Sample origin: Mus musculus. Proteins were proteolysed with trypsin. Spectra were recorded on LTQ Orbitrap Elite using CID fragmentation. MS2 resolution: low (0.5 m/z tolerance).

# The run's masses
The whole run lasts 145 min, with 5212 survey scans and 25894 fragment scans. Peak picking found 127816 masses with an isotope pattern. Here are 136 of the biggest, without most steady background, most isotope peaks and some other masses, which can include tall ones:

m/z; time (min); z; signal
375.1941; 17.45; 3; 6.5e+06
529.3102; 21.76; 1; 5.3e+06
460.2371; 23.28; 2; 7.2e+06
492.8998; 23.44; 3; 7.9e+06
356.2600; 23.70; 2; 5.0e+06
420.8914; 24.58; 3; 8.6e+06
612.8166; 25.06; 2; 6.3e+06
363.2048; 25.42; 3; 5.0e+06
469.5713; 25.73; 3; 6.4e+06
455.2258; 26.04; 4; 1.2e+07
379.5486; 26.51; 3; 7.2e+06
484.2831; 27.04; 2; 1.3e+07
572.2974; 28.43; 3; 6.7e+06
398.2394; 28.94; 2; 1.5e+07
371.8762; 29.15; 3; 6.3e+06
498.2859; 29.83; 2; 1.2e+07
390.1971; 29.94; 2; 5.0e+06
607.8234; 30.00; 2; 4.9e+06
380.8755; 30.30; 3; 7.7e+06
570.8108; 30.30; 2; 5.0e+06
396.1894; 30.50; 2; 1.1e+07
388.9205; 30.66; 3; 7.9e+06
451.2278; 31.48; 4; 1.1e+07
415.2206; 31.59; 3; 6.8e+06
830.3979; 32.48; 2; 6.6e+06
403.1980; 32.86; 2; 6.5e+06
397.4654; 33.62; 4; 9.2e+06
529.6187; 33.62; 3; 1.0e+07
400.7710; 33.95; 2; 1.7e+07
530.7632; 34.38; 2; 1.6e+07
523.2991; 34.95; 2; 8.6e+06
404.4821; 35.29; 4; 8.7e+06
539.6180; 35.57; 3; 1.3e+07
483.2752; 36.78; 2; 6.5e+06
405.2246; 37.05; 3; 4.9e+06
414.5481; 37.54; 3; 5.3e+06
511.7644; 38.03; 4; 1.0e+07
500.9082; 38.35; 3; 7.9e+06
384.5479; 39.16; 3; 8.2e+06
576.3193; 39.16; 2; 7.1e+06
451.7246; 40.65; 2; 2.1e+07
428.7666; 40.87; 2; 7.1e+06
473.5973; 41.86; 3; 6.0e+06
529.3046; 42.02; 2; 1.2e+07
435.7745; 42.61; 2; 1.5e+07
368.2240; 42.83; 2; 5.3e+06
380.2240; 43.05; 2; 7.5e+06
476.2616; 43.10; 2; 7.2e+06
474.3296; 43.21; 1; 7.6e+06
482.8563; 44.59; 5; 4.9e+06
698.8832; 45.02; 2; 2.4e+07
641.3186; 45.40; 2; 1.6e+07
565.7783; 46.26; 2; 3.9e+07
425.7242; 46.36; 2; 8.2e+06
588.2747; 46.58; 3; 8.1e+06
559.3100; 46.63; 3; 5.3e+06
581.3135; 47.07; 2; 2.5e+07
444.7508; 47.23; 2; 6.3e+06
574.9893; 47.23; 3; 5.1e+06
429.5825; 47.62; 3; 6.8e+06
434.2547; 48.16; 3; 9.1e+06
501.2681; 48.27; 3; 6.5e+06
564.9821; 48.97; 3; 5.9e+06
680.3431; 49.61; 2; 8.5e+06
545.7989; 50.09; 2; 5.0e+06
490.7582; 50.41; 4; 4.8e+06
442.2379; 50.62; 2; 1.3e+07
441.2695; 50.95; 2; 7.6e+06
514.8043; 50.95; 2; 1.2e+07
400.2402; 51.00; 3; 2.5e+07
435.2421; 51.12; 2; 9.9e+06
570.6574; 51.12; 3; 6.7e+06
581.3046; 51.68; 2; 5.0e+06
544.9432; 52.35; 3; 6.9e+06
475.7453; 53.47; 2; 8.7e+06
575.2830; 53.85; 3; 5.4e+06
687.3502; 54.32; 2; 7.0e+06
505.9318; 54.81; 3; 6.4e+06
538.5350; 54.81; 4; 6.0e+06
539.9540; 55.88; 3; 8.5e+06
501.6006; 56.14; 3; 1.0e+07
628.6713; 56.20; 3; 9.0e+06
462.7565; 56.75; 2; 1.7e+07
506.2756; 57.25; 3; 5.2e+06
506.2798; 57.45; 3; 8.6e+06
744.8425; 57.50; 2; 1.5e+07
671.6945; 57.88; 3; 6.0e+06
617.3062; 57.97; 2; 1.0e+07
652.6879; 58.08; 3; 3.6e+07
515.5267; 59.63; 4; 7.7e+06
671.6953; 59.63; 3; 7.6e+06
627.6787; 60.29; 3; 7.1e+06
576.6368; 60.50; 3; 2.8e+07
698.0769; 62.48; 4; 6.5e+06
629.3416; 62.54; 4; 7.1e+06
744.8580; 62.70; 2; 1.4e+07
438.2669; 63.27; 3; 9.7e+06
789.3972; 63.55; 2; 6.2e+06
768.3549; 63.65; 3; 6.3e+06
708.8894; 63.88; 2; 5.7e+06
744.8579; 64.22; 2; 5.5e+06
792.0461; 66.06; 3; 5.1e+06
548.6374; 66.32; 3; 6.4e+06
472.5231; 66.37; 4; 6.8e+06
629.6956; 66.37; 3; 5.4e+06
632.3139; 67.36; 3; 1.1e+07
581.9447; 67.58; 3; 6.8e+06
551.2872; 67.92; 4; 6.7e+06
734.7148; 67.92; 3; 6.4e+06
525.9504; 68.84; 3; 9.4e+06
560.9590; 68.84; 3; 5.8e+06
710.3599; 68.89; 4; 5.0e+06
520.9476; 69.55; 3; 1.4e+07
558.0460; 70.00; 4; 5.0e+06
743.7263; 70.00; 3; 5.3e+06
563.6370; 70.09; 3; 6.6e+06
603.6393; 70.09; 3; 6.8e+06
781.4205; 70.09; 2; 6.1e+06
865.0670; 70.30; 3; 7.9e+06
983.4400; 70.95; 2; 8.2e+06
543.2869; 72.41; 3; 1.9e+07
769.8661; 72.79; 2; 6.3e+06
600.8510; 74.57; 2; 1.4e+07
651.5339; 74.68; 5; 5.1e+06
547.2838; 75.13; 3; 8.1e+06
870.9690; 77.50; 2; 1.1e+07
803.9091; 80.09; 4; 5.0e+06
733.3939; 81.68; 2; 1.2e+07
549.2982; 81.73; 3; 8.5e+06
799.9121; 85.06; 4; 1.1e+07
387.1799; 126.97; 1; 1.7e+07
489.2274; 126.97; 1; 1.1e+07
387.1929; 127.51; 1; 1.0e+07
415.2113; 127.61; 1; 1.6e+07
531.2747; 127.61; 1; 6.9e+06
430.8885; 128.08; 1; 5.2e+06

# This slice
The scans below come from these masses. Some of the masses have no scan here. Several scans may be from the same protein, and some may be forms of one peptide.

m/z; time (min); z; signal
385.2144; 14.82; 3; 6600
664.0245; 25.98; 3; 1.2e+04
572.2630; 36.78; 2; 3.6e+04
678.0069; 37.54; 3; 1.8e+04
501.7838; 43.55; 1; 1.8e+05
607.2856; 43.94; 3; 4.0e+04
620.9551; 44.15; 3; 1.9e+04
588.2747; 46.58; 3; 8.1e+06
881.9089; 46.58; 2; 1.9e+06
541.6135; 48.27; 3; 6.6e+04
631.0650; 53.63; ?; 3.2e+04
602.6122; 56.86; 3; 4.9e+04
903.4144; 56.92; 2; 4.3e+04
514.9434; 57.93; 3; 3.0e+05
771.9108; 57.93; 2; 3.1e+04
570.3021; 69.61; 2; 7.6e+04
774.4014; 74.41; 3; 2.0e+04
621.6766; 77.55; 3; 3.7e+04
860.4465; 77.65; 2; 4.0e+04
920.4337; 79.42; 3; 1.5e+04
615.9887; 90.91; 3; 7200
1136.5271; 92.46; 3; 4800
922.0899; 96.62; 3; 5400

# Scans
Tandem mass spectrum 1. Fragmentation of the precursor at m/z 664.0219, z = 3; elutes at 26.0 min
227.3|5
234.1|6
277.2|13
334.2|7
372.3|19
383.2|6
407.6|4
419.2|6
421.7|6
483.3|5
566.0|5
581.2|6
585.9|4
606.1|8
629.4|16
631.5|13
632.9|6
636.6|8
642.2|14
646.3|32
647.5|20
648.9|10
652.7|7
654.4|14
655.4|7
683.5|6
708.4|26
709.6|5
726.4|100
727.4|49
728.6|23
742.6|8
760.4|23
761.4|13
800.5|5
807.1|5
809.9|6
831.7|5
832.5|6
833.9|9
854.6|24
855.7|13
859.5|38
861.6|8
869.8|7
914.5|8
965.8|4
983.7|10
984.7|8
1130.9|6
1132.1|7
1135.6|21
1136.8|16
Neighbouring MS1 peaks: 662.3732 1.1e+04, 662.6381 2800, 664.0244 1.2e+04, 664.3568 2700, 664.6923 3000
Fragment ions: 629.4 y6, 726.4 y7, 854.6 y8, 983.7 y9, 566.0 y10++, 760.4 b7, 859.5 b8, 1135.6 b10, 708.4 y7-H2O, 631.5 a6, 372.3 y4 or b3, 709.6 y7-H2O iso1, 727.4 y7 iso1, 761.4 b7 iso1, 855.7 y8 iso1, 1136.8 b10 iso1
Putative peptide: NRTGTETVFEKPKEGPAK with an M+1 precursor
Chance of being right: 90%
Protein: Musculoskeletal embryonic nuclear protein 1 (Mustn1, Q99JI1)

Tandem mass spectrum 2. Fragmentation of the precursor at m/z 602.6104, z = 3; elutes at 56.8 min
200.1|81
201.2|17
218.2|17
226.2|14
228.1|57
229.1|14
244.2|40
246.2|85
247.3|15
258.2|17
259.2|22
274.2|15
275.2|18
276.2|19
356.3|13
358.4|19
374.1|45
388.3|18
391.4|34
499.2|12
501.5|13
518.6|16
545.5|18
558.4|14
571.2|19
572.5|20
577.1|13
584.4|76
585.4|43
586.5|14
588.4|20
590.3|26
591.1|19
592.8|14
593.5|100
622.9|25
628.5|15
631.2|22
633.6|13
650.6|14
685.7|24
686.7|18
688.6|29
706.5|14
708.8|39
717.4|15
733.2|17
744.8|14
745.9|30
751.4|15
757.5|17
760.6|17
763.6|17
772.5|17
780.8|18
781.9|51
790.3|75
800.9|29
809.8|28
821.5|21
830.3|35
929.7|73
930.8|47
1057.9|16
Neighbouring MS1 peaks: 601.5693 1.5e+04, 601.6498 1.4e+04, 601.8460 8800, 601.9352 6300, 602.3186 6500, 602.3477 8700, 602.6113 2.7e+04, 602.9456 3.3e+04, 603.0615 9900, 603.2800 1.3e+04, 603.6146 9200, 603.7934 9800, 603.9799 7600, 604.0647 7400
Fragment ions: 276.2 y2, 391.4 y3, 628.5 y11++, 790.3 y13++, 228.1 b2, 388.3 b3, 501.5 b8++, 622.9 b11++, 708.8 b12++, 830.3 b14++, 258.2 y2-H2O, 259.2 y2-NH3, 200.1 a2
Putative peptide: NIC(cam)YVITHGDAK(carb)DQE
Chance of being right: 85%
Protein: Myosin regulatory light chain 11 (Myl11, P97457)

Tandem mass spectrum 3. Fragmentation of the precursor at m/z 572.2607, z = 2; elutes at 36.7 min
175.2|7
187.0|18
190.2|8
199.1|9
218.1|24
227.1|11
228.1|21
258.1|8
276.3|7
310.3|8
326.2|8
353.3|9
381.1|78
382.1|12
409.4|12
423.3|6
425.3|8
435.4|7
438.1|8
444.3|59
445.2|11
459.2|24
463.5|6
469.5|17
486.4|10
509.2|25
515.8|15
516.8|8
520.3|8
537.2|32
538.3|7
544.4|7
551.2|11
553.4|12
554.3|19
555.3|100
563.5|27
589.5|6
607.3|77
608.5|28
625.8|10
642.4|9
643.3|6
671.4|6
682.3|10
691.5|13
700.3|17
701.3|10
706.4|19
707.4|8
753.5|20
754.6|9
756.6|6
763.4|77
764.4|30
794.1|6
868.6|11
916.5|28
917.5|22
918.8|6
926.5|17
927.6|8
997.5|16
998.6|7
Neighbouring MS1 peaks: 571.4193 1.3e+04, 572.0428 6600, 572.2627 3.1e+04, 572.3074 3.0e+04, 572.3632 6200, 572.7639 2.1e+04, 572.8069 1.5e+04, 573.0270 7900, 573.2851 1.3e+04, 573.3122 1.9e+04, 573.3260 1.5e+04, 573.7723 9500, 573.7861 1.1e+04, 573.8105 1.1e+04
Fragment ions: 276.3 y2, 444.3 y4, 607.3 y5, 706.4 y6, 763.4 y7, 926.5 y8, 218.1 b2, 381.1 b3, 438.1 b4, 537.2 b5, 700.3 b6, 997.5 b9, 258.1 y2-H2O, 589.5 y5-H2O, 682.3 b6-H2O, 190.2 a2, 509.2 a5, 563.5 p-H2O++, 382.1 b3 iso1, 445.2 y4 iso1, 538.3 b5 iso1, 701.3 b6 iso1, 707.4 y6 iso1, 764.4 y7 iso1, 927.6 y8 iso1, 998.6 b9 iso1
Putative peptide: C(cam)GYGVYPAEK
Chance of being right: 99%
Protein: Nebulin-related-anchoring protein (Nrap, Q80XB4)

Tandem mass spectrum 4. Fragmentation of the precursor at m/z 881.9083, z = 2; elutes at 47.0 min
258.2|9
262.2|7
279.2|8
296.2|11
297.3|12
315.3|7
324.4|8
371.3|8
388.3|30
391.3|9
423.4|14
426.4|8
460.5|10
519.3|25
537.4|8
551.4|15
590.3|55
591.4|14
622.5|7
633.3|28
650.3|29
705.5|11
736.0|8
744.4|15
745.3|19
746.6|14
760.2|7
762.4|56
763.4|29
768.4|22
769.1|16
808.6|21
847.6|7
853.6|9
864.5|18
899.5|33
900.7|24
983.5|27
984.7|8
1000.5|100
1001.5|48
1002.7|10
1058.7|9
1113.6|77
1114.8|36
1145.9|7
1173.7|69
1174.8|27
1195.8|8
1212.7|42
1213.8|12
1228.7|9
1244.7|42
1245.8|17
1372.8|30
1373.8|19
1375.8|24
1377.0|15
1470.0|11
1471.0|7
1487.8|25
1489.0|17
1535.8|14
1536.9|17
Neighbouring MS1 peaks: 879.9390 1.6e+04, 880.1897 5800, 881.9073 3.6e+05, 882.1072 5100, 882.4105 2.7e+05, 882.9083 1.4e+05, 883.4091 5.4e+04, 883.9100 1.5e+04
Relative to scan 2, the neutral mass is about 43.01 Da lighter. Shared peaks include scan 2's b3 and y3. Moved by the same mass, divided by the ion's charge: scan 2's b14++ to 808.6, y13++ to 768.4.
Fragment ions: 391.3 y3, 519.3 y4, 590.3 y5, 705.5 y6, 762.4 y7, 899.5 y8, 1000.5 y9, 1113.6 y10, 1212.7 y11, 1375.8 y12, 1535.8 y13, 768.4 y13++, 388.3 b3, 551.4 b4, 650.3 b5, 864.5 b7, 1058.7 b9, 1173.7 b10, 1244.7 b11, 1372.8 b12, 1487.8 b13, 808.6 b14++, 258.2 y2-H2O, 371.3 b3-NH3, 633.3 b5-NH3, 847.6 b7-NH3, 983.5 b8-H2O, 622.5 a5, 744.4 y7-H2O or b13++, 745.3 y7-NH3 or b6-H2O, 591.4 y5 iso1, 984.7 b8-H2O iso1, 1114.8 y10 iso1, 1174.8 b10 iso1, 1213.8 y11 iso1, 1245.8 b11 iso1, 1373.8 b12 iso1, 1377.0 y12 iso1
Putative peptide: NIC(cam)YVITHGDAKDQE
Chance of being right: 99%
Protein: Myosin regulatory light chain 11 (Myl11, P97457)

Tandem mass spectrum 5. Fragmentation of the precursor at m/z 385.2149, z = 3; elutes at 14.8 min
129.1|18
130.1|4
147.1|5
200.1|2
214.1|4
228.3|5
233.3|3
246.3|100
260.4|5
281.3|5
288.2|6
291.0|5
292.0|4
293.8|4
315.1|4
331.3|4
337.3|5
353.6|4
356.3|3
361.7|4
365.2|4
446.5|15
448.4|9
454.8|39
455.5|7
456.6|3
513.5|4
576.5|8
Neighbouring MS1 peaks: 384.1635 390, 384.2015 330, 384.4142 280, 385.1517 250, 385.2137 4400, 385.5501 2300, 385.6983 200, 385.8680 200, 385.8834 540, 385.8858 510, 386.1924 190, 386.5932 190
Fragment ions: 246.3 y2, 448.4 y4, 576.5 y5, 513.5 y9++, 200.1 b2, 337.3 b3, 233.3 b4++, 454.8 b8++, 129.1 y1-H2O, 228.3 y2-H2O
Putative peptide: KAHQLQSDVK
Chance of being right: 99%
Protein: Nebulin-related-anchoring protein (Nrap, Q80XB4)

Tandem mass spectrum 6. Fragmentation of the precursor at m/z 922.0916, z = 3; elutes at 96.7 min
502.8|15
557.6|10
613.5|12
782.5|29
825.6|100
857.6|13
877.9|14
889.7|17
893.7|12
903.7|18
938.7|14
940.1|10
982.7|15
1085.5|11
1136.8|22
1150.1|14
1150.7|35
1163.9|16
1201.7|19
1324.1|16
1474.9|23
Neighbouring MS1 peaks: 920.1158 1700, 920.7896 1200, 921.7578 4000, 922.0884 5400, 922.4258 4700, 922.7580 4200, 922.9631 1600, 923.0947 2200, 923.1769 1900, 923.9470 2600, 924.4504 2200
Fragment ions: 613.5 y5, 825.6 y7, 938.7 y8, 1163.9 y11, 1150.1 y21++, 782.5 b6, 877.9 b15++, 982.7 b8 or y18-H2O++
Putative peptide: DYWPGYAEGNTWC(cam)PGALPDPEIVR with an M+1 precursor
Chance of being right: 90%
Protein: Nebulin-related-anchoring protein (Nrap, Q80XB4)

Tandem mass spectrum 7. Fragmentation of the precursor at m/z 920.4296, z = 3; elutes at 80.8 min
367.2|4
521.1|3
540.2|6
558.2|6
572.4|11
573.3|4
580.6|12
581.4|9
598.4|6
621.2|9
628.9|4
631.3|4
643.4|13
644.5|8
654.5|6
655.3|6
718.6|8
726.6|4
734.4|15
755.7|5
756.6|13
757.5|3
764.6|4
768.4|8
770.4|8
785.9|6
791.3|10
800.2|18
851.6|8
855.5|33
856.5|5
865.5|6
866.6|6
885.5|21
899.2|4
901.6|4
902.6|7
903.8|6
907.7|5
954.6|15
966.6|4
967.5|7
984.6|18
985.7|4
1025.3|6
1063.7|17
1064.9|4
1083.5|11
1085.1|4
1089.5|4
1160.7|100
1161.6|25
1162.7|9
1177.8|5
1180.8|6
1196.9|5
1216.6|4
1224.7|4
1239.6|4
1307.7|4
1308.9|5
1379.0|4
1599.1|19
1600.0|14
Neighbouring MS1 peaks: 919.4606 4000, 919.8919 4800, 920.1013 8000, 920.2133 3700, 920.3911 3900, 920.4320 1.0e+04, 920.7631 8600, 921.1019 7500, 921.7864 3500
Fragment ions: 851.6 y8, 966.6 y9, 1063.7 y10, 1160.7 y11, 1307.7 y12, 654.5 y12++, 1379.0 y13, 621.2 b5, 734.4 b6, 1064.9 y10 iso1, 1161.6 y11 iso1
Putative peptide: FSQEEIKN(deam)M(ox)WAAFPPDVGGNVDYK
Chance of being right: 55%
Next best: FSQEEIKNM(ox)WAAFPPDVGGNVDYK with an M+1 precursor [20%]
Protein: Myosin regulatory light chain 11 (Myl11, P97457), if the peptide is right

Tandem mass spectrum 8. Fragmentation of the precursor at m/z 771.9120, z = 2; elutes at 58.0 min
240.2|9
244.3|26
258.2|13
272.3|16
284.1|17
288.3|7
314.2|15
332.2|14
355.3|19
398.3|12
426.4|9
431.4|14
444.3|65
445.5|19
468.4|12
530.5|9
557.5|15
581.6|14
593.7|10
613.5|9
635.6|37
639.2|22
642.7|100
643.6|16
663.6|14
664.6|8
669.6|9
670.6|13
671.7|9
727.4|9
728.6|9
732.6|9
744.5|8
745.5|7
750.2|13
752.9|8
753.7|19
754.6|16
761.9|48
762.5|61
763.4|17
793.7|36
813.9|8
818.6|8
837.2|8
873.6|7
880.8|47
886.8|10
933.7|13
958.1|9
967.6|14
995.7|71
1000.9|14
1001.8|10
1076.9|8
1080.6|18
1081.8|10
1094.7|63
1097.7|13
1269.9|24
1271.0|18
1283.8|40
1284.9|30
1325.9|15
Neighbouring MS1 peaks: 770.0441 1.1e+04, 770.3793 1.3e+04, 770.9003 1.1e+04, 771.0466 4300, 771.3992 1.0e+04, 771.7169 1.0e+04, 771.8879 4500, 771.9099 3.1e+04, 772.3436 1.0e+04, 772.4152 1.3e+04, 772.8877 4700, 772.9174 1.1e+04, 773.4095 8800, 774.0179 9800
Fragment ions: 355.3 y3, 468.4 y4, 581.6 y5, 793.7 y7, 880.8 y8, 995.7 y9, 1094.7 y10, 663.6 b6, 1325.9 b12, 1076.9 y10-H2O, 431.4 b4-H2O, 530.5 b5-H2O, 732.6 b7-H2O, 635.6 a6, 762.5 p-H2O++, 664.6 b6 iso1
Putative peptide: FTTVVDSPDLIHAK
Chance of being right: 99%
Protein: Nebulin-related-anchoring protein (Nrap, Q80XB4)

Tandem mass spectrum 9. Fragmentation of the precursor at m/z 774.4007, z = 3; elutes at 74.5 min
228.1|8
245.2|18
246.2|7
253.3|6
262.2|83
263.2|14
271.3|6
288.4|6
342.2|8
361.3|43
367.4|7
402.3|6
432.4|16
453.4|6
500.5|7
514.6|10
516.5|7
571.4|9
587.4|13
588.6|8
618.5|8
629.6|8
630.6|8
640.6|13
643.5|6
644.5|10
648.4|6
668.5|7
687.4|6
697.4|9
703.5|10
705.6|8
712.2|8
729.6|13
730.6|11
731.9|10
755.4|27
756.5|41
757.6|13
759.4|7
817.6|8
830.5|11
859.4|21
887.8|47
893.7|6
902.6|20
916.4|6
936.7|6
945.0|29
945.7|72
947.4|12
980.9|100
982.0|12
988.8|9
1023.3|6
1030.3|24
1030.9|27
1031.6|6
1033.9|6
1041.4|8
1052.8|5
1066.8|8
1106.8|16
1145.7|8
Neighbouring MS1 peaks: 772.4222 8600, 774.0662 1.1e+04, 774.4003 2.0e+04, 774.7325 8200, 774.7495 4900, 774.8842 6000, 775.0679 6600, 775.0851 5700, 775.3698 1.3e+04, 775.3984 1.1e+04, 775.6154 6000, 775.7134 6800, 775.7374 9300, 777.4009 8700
Fragment ions: 687.4 y7, 817.6 y16++, 587.4 b5, 703.5 b12++, 988.8 b19++, 228.1 b2 or y2-H2O, 630.6 y13++ or y6, 731.9 b13++ or y15++, 859.4 b7 or y9
Putative peptide: NILMDTK(carb)DSIC(cam)AGATGAITVVK
Chance of being right: 35%
Protein: Perilipin-4 (Plin4, O88492), if the peptide is right

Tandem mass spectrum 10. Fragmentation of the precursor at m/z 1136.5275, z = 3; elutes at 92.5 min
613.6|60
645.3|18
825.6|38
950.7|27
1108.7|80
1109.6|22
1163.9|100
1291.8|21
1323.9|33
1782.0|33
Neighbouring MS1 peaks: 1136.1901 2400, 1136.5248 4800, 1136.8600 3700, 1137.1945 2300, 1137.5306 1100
Fragment ions: 613.6 y5, 825.6 y7, 1163.9 y11, 1323.9 y12, 1782.0 y16, 1108.7 b8, 1291.8 b22++, 1109.6 b8 iso1
Putative peptide: LMNERDYWPGYAEGNTWC(cam)PGALPDPEIVR with an M+1 precursor
Chance of being right: 55%
Protein: Nebulin-related-anchoring protein (Nrap, Q80XB4), if the peptide is right

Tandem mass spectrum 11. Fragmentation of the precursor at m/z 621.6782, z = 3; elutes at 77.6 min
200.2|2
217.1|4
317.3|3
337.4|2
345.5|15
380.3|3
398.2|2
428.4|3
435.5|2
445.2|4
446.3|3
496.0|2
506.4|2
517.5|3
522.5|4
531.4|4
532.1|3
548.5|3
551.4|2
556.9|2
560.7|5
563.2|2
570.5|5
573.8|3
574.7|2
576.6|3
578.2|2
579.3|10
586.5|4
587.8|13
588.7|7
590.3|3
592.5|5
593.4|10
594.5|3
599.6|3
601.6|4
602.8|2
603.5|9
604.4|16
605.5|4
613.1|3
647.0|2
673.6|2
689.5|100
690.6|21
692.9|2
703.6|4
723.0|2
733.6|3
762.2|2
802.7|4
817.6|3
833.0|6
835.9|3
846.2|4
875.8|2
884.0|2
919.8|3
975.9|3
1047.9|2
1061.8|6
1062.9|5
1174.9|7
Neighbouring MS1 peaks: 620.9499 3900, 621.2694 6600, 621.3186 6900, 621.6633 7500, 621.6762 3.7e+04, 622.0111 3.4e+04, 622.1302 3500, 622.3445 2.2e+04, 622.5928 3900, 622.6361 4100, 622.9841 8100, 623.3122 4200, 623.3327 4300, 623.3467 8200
Fragment ions: 317.3 y3, 592.5 y5, 689.5 y6, 345.5 y6++, 802.7 y7, 200.2 b2, 548.5 b5, 875.8 b8, 496.0 b9++, 1061.8 b10, 1174.9 b11, 587.8 b11++, 579.3 b11-H2O++, 690.6 y6 iso1, 1062.9 b10 iso1
Putative peptide: AQGYKLTIDALPFQAAR
Chance of being right: 99%
Protein: Nebulin-related-anchoring protein (Nrap, Q80XB4)

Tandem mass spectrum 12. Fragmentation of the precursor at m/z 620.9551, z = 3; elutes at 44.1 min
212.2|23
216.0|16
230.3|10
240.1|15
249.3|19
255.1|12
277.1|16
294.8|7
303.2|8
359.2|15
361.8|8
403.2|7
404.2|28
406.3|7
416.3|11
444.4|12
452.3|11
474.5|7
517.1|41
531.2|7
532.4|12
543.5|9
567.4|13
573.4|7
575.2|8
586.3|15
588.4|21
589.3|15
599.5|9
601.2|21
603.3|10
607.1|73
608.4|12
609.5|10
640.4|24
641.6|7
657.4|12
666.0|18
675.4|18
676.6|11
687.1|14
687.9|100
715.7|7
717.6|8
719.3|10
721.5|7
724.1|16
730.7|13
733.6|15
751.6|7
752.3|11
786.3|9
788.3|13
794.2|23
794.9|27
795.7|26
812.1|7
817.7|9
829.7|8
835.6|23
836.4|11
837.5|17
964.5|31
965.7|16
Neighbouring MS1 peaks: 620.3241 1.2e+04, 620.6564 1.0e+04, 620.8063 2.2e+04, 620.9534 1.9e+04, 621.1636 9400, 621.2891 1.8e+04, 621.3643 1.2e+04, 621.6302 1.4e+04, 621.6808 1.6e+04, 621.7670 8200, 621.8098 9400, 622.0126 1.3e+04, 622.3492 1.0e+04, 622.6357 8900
Fragment ions: 588.4 y4, 294.8 y4++, 452.3 y7++, 517.1 y8++, 751.6 y12++, 794.9 y13++, 255.1 b2-H2O, 406.3 b7-H2O++, 721.5 b12-H2O++
Putative peptide: (carb)-TQSKPEDEADEWARR
Chance of being right: 90%
Protein: LIM domain-binding protein 3 (Ldb3, Q9JKS4)

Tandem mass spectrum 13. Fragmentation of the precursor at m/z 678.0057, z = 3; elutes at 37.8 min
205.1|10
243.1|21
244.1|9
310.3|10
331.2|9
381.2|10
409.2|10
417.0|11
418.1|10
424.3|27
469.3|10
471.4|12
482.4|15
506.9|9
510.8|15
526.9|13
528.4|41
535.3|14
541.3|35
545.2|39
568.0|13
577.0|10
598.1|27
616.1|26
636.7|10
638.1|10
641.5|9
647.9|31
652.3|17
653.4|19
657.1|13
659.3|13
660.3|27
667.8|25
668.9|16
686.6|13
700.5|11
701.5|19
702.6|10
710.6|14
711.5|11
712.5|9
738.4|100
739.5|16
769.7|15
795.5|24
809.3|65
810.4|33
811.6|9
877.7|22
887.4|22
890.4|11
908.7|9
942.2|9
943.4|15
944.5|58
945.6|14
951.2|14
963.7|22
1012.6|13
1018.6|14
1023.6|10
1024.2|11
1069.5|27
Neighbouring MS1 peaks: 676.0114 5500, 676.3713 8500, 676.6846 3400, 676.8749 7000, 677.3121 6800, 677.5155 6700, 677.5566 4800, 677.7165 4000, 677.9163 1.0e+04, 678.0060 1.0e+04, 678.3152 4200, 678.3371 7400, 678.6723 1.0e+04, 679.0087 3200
Fragment ions: 528.4 y6, 641.5 y7, 795.5 y9, 963.7 y11, 482.4 y11++, 510.8 y12++, 1012.6 b10, 506.9 b10++, 1069.5 b11, 535.3 b11++, 647.9 b14++, 471.4 y5 or b9++, 738.4 y8 or y17++
Putative peptide: (cam)-NGDRGETGPAGPAGPIGPAGAR
Chance of being right: 20%
Next best: NGDRGE(cam)TGPAGPAGPIGPAGAR [10%]; NGD(cam)RGETGPAGPAGPIGPAGAR [5%]
Protein: Collagen alpha-1(I) chain (Col1a1, P11087), if the peptide is right

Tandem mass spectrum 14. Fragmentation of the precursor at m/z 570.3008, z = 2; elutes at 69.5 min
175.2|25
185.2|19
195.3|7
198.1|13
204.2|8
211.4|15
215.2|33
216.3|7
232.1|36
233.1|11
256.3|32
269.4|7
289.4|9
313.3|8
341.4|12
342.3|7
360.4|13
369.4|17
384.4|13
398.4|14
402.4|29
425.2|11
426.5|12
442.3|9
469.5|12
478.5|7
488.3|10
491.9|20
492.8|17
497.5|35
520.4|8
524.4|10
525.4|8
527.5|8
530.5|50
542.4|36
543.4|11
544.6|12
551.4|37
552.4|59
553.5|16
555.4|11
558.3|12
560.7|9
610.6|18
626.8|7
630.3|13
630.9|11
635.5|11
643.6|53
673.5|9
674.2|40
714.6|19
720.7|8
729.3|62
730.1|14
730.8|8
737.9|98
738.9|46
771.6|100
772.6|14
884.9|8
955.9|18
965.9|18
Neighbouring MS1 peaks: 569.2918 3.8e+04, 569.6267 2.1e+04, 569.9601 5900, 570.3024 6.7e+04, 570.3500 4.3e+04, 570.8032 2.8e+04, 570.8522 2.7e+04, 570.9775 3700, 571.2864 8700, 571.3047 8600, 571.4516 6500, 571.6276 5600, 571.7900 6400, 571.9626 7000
Fragment ions: 175.2 y1, 369.4 y2, 497.5 y3, 478.5 y8++, 185.2 b2, 256.3 b3, 643.6 b7, 771.6 b8, 772.6 b8 iso1
Putative peptide: ALATDGNKH(cam)R
Chance of being right: 80%
Protein: Interferon-related developmental regulator 1 (Ifrd1, P19182), if the peptide is right

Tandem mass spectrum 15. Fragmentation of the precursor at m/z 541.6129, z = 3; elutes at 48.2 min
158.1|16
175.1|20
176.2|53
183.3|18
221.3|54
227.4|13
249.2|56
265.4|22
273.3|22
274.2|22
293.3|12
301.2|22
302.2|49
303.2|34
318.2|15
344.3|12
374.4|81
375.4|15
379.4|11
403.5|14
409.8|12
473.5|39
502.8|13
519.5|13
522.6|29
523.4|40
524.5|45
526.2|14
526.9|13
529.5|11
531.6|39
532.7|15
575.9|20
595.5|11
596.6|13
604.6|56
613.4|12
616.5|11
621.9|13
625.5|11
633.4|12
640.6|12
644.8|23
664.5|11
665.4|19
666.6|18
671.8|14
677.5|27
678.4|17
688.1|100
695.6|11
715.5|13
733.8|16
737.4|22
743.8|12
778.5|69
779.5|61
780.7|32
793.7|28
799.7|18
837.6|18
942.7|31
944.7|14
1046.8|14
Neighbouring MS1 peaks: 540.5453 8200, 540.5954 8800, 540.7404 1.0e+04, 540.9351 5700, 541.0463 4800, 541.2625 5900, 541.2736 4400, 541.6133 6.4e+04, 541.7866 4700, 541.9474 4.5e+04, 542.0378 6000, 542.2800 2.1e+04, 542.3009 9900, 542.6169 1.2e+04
Fragment ions: 175.1 y1, 374.4 y3, 473.5 y4, 604.6 y5, 1046.8 y9, 644.8 y11++, 688.1 y12++, 249.2 b2, 793.7 b7, 575.9 b10++, 625.5 b11++, 318.2 b3-H2O, 616.5 b11-H2O++, 221.3 a2, 375.4 y3 iso1
Putative peptide: FTSIKDTPEMVQAR
Chance of being right: 99%
Protein: Nebulin-related-anchoring protein (Nrap, Q80XB4)

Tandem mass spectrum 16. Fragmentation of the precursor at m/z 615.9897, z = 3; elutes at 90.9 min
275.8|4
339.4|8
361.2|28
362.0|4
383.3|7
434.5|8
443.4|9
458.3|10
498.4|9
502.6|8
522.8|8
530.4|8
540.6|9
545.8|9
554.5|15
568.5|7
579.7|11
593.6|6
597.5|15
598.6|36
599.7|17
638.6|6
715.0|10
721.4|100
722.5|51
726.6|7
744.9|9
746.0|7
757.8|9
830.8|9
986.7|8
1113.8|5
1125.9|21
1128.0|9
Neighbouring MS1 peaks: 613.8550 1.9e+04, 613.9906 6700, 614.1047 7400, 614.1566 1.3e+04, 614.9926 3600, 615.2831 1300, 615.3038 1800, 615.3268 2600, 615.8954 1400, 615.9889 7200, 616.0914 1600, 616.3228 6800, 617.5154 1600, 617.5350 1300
Fragment ions: 597.5 y17+++, 757.8 b15++, 715.0 y14-H2O++, 383.3 b4-NH3, 361.2 b7++ or y7++, 554.5 b11-H2O++ or y11-H2O++, 721.4 y7 or b7, 1125.9 y11 or b11
Putative peptide: GKTLSSFFGSLPGFSSAR
Chance of being right: 90%
Protein: Perilipin-4 (Plin4, O88492)

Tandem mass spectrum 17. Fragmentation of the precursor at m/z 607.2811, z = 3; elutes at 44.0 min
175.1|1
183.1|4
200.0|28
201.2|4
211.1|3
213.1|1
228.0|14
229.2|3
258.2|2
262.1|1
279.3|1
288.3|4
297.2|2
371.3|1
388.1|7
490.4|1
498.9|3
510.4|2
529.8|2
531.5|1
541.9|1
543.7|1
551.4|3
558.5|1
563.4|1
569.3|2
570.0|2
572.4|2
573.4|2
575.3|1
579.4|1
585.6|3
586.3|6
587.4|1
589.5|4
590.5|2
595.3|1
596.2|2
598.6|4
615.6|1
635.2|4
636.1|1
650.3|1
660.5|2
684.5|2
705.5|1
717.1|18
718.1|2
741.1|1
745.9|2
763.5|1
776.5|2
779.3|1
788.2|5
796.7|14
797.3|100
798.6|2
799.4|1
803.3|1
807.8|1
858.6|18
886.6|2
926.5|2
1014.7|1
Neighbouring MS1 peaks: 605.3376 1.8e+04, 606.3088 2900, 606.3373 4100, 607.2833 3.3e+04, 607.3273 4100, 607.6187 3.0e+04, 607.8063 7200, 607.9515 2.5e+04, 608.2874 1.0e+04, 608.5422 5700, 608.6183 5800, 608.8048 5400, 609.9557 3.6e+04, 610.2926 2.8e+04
Against scan 4, this peptide measures about 57.02 Da heavier. The peaks in common include scan 4's b3 and b4. Moved by the same mass, divided by the ion's charge: scan 4's y13++ to 797.3.
Fragment ions: 717.1 y12++, 797.3 y13++, 228.0 b2, 388.1 b3, 551.4 b4, 211.1 b2-NH3, 200.0 a2
Putative peptide: NIC(cam)YVITH(cam)GDAKDQE
Chance of being right: 60%
Next best: NIC(cam)YVITHGD(cam)AKDQE [5%]
Protein: Myosin regulatory light chain 11 (Myl11, P97457), if the peptide is right

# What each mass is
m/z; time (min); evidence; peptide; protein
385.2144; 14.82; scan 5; KAHQLQSDVK; Nrap
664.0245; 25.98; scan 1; NRTGTETVFEKPKEGPAK with an M+1 precursor; Mustn1
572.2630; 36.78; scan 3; C(cam)GYGVYPAEK; Nrap
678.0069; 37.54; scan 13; (cam)-NGDRGETGPAGPAGPIGPAGAR (only a guess); Col1a1, if the peptide is right
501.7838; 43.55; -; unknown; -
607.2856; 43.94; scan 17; NIC(cam)YVITH(cam)GDAKDQE (uncertain); Myl11, if the peptide is right
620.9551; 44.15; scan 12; (carb)-TQSKPEDEADEWARR; Ldb3
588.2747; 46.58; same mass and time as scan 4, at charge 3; NIC(cam)YVITHGDAKDQE; Myl11
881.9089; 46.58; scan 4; NIC(cam)YVITHGDAKDQE; Myl11
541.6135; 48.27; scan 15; FTSIKDTPEMVQAR; Nrap
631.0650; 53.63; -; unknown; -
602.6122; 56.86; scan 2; NIC(cam)YVITHGDAK(carb)DQE; Myl11
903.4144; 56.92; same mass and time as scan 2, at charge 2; NIC(cam)YVITHGDAK(carb)DQE; Myl11
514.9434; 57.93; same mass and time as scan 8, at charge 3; FTTVVDSPDLIHAK; Nrap
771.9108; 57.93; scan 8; FTTVVDSPDLIHAK; Nrap
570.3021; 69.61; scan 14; ALATDGNKH(cam)R (uncertain); Ifrd1, if the peptide is right
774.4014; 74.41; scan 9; NILMDTK(carb)DSIC(cam)AGATGAITVVK (only a guess); Plin4, if the peptide is right
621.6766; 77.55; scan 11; AQGYKLTIDALPFQAAR; Nrap
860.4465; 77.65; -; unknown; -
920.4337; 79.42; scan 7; FSQEEIKN(deam)M(ox)WAAFPPDVGGNVDYK (uncertain); Myl11, if the peptide is right
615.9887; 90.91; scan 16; GKTLSSFFGSLPGFSSAR; Plin4
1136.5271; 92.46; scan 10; LMNERDYWPGYAEGNTWC(cam)PGALPDPEIVR with an M+1 precursor (uncertain); Nrap, if the peptide is right
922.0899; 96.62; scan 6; DYWPGYAEGNTWC(cam)PGALPDPEIVR with an M+1 precursor; Nrap

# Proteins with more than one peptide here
- Scans 3, 5, 6, 8, 11 and 15: 6 peptides of Nebulin-related-anchoring protein (Nrap, Q80XB4). These scans cover residues 9-18, 120-143, 967-980, 1278-1294, 1453-1466 and 1642-1651 of its 1728 residues. Scan 10 may belong here too.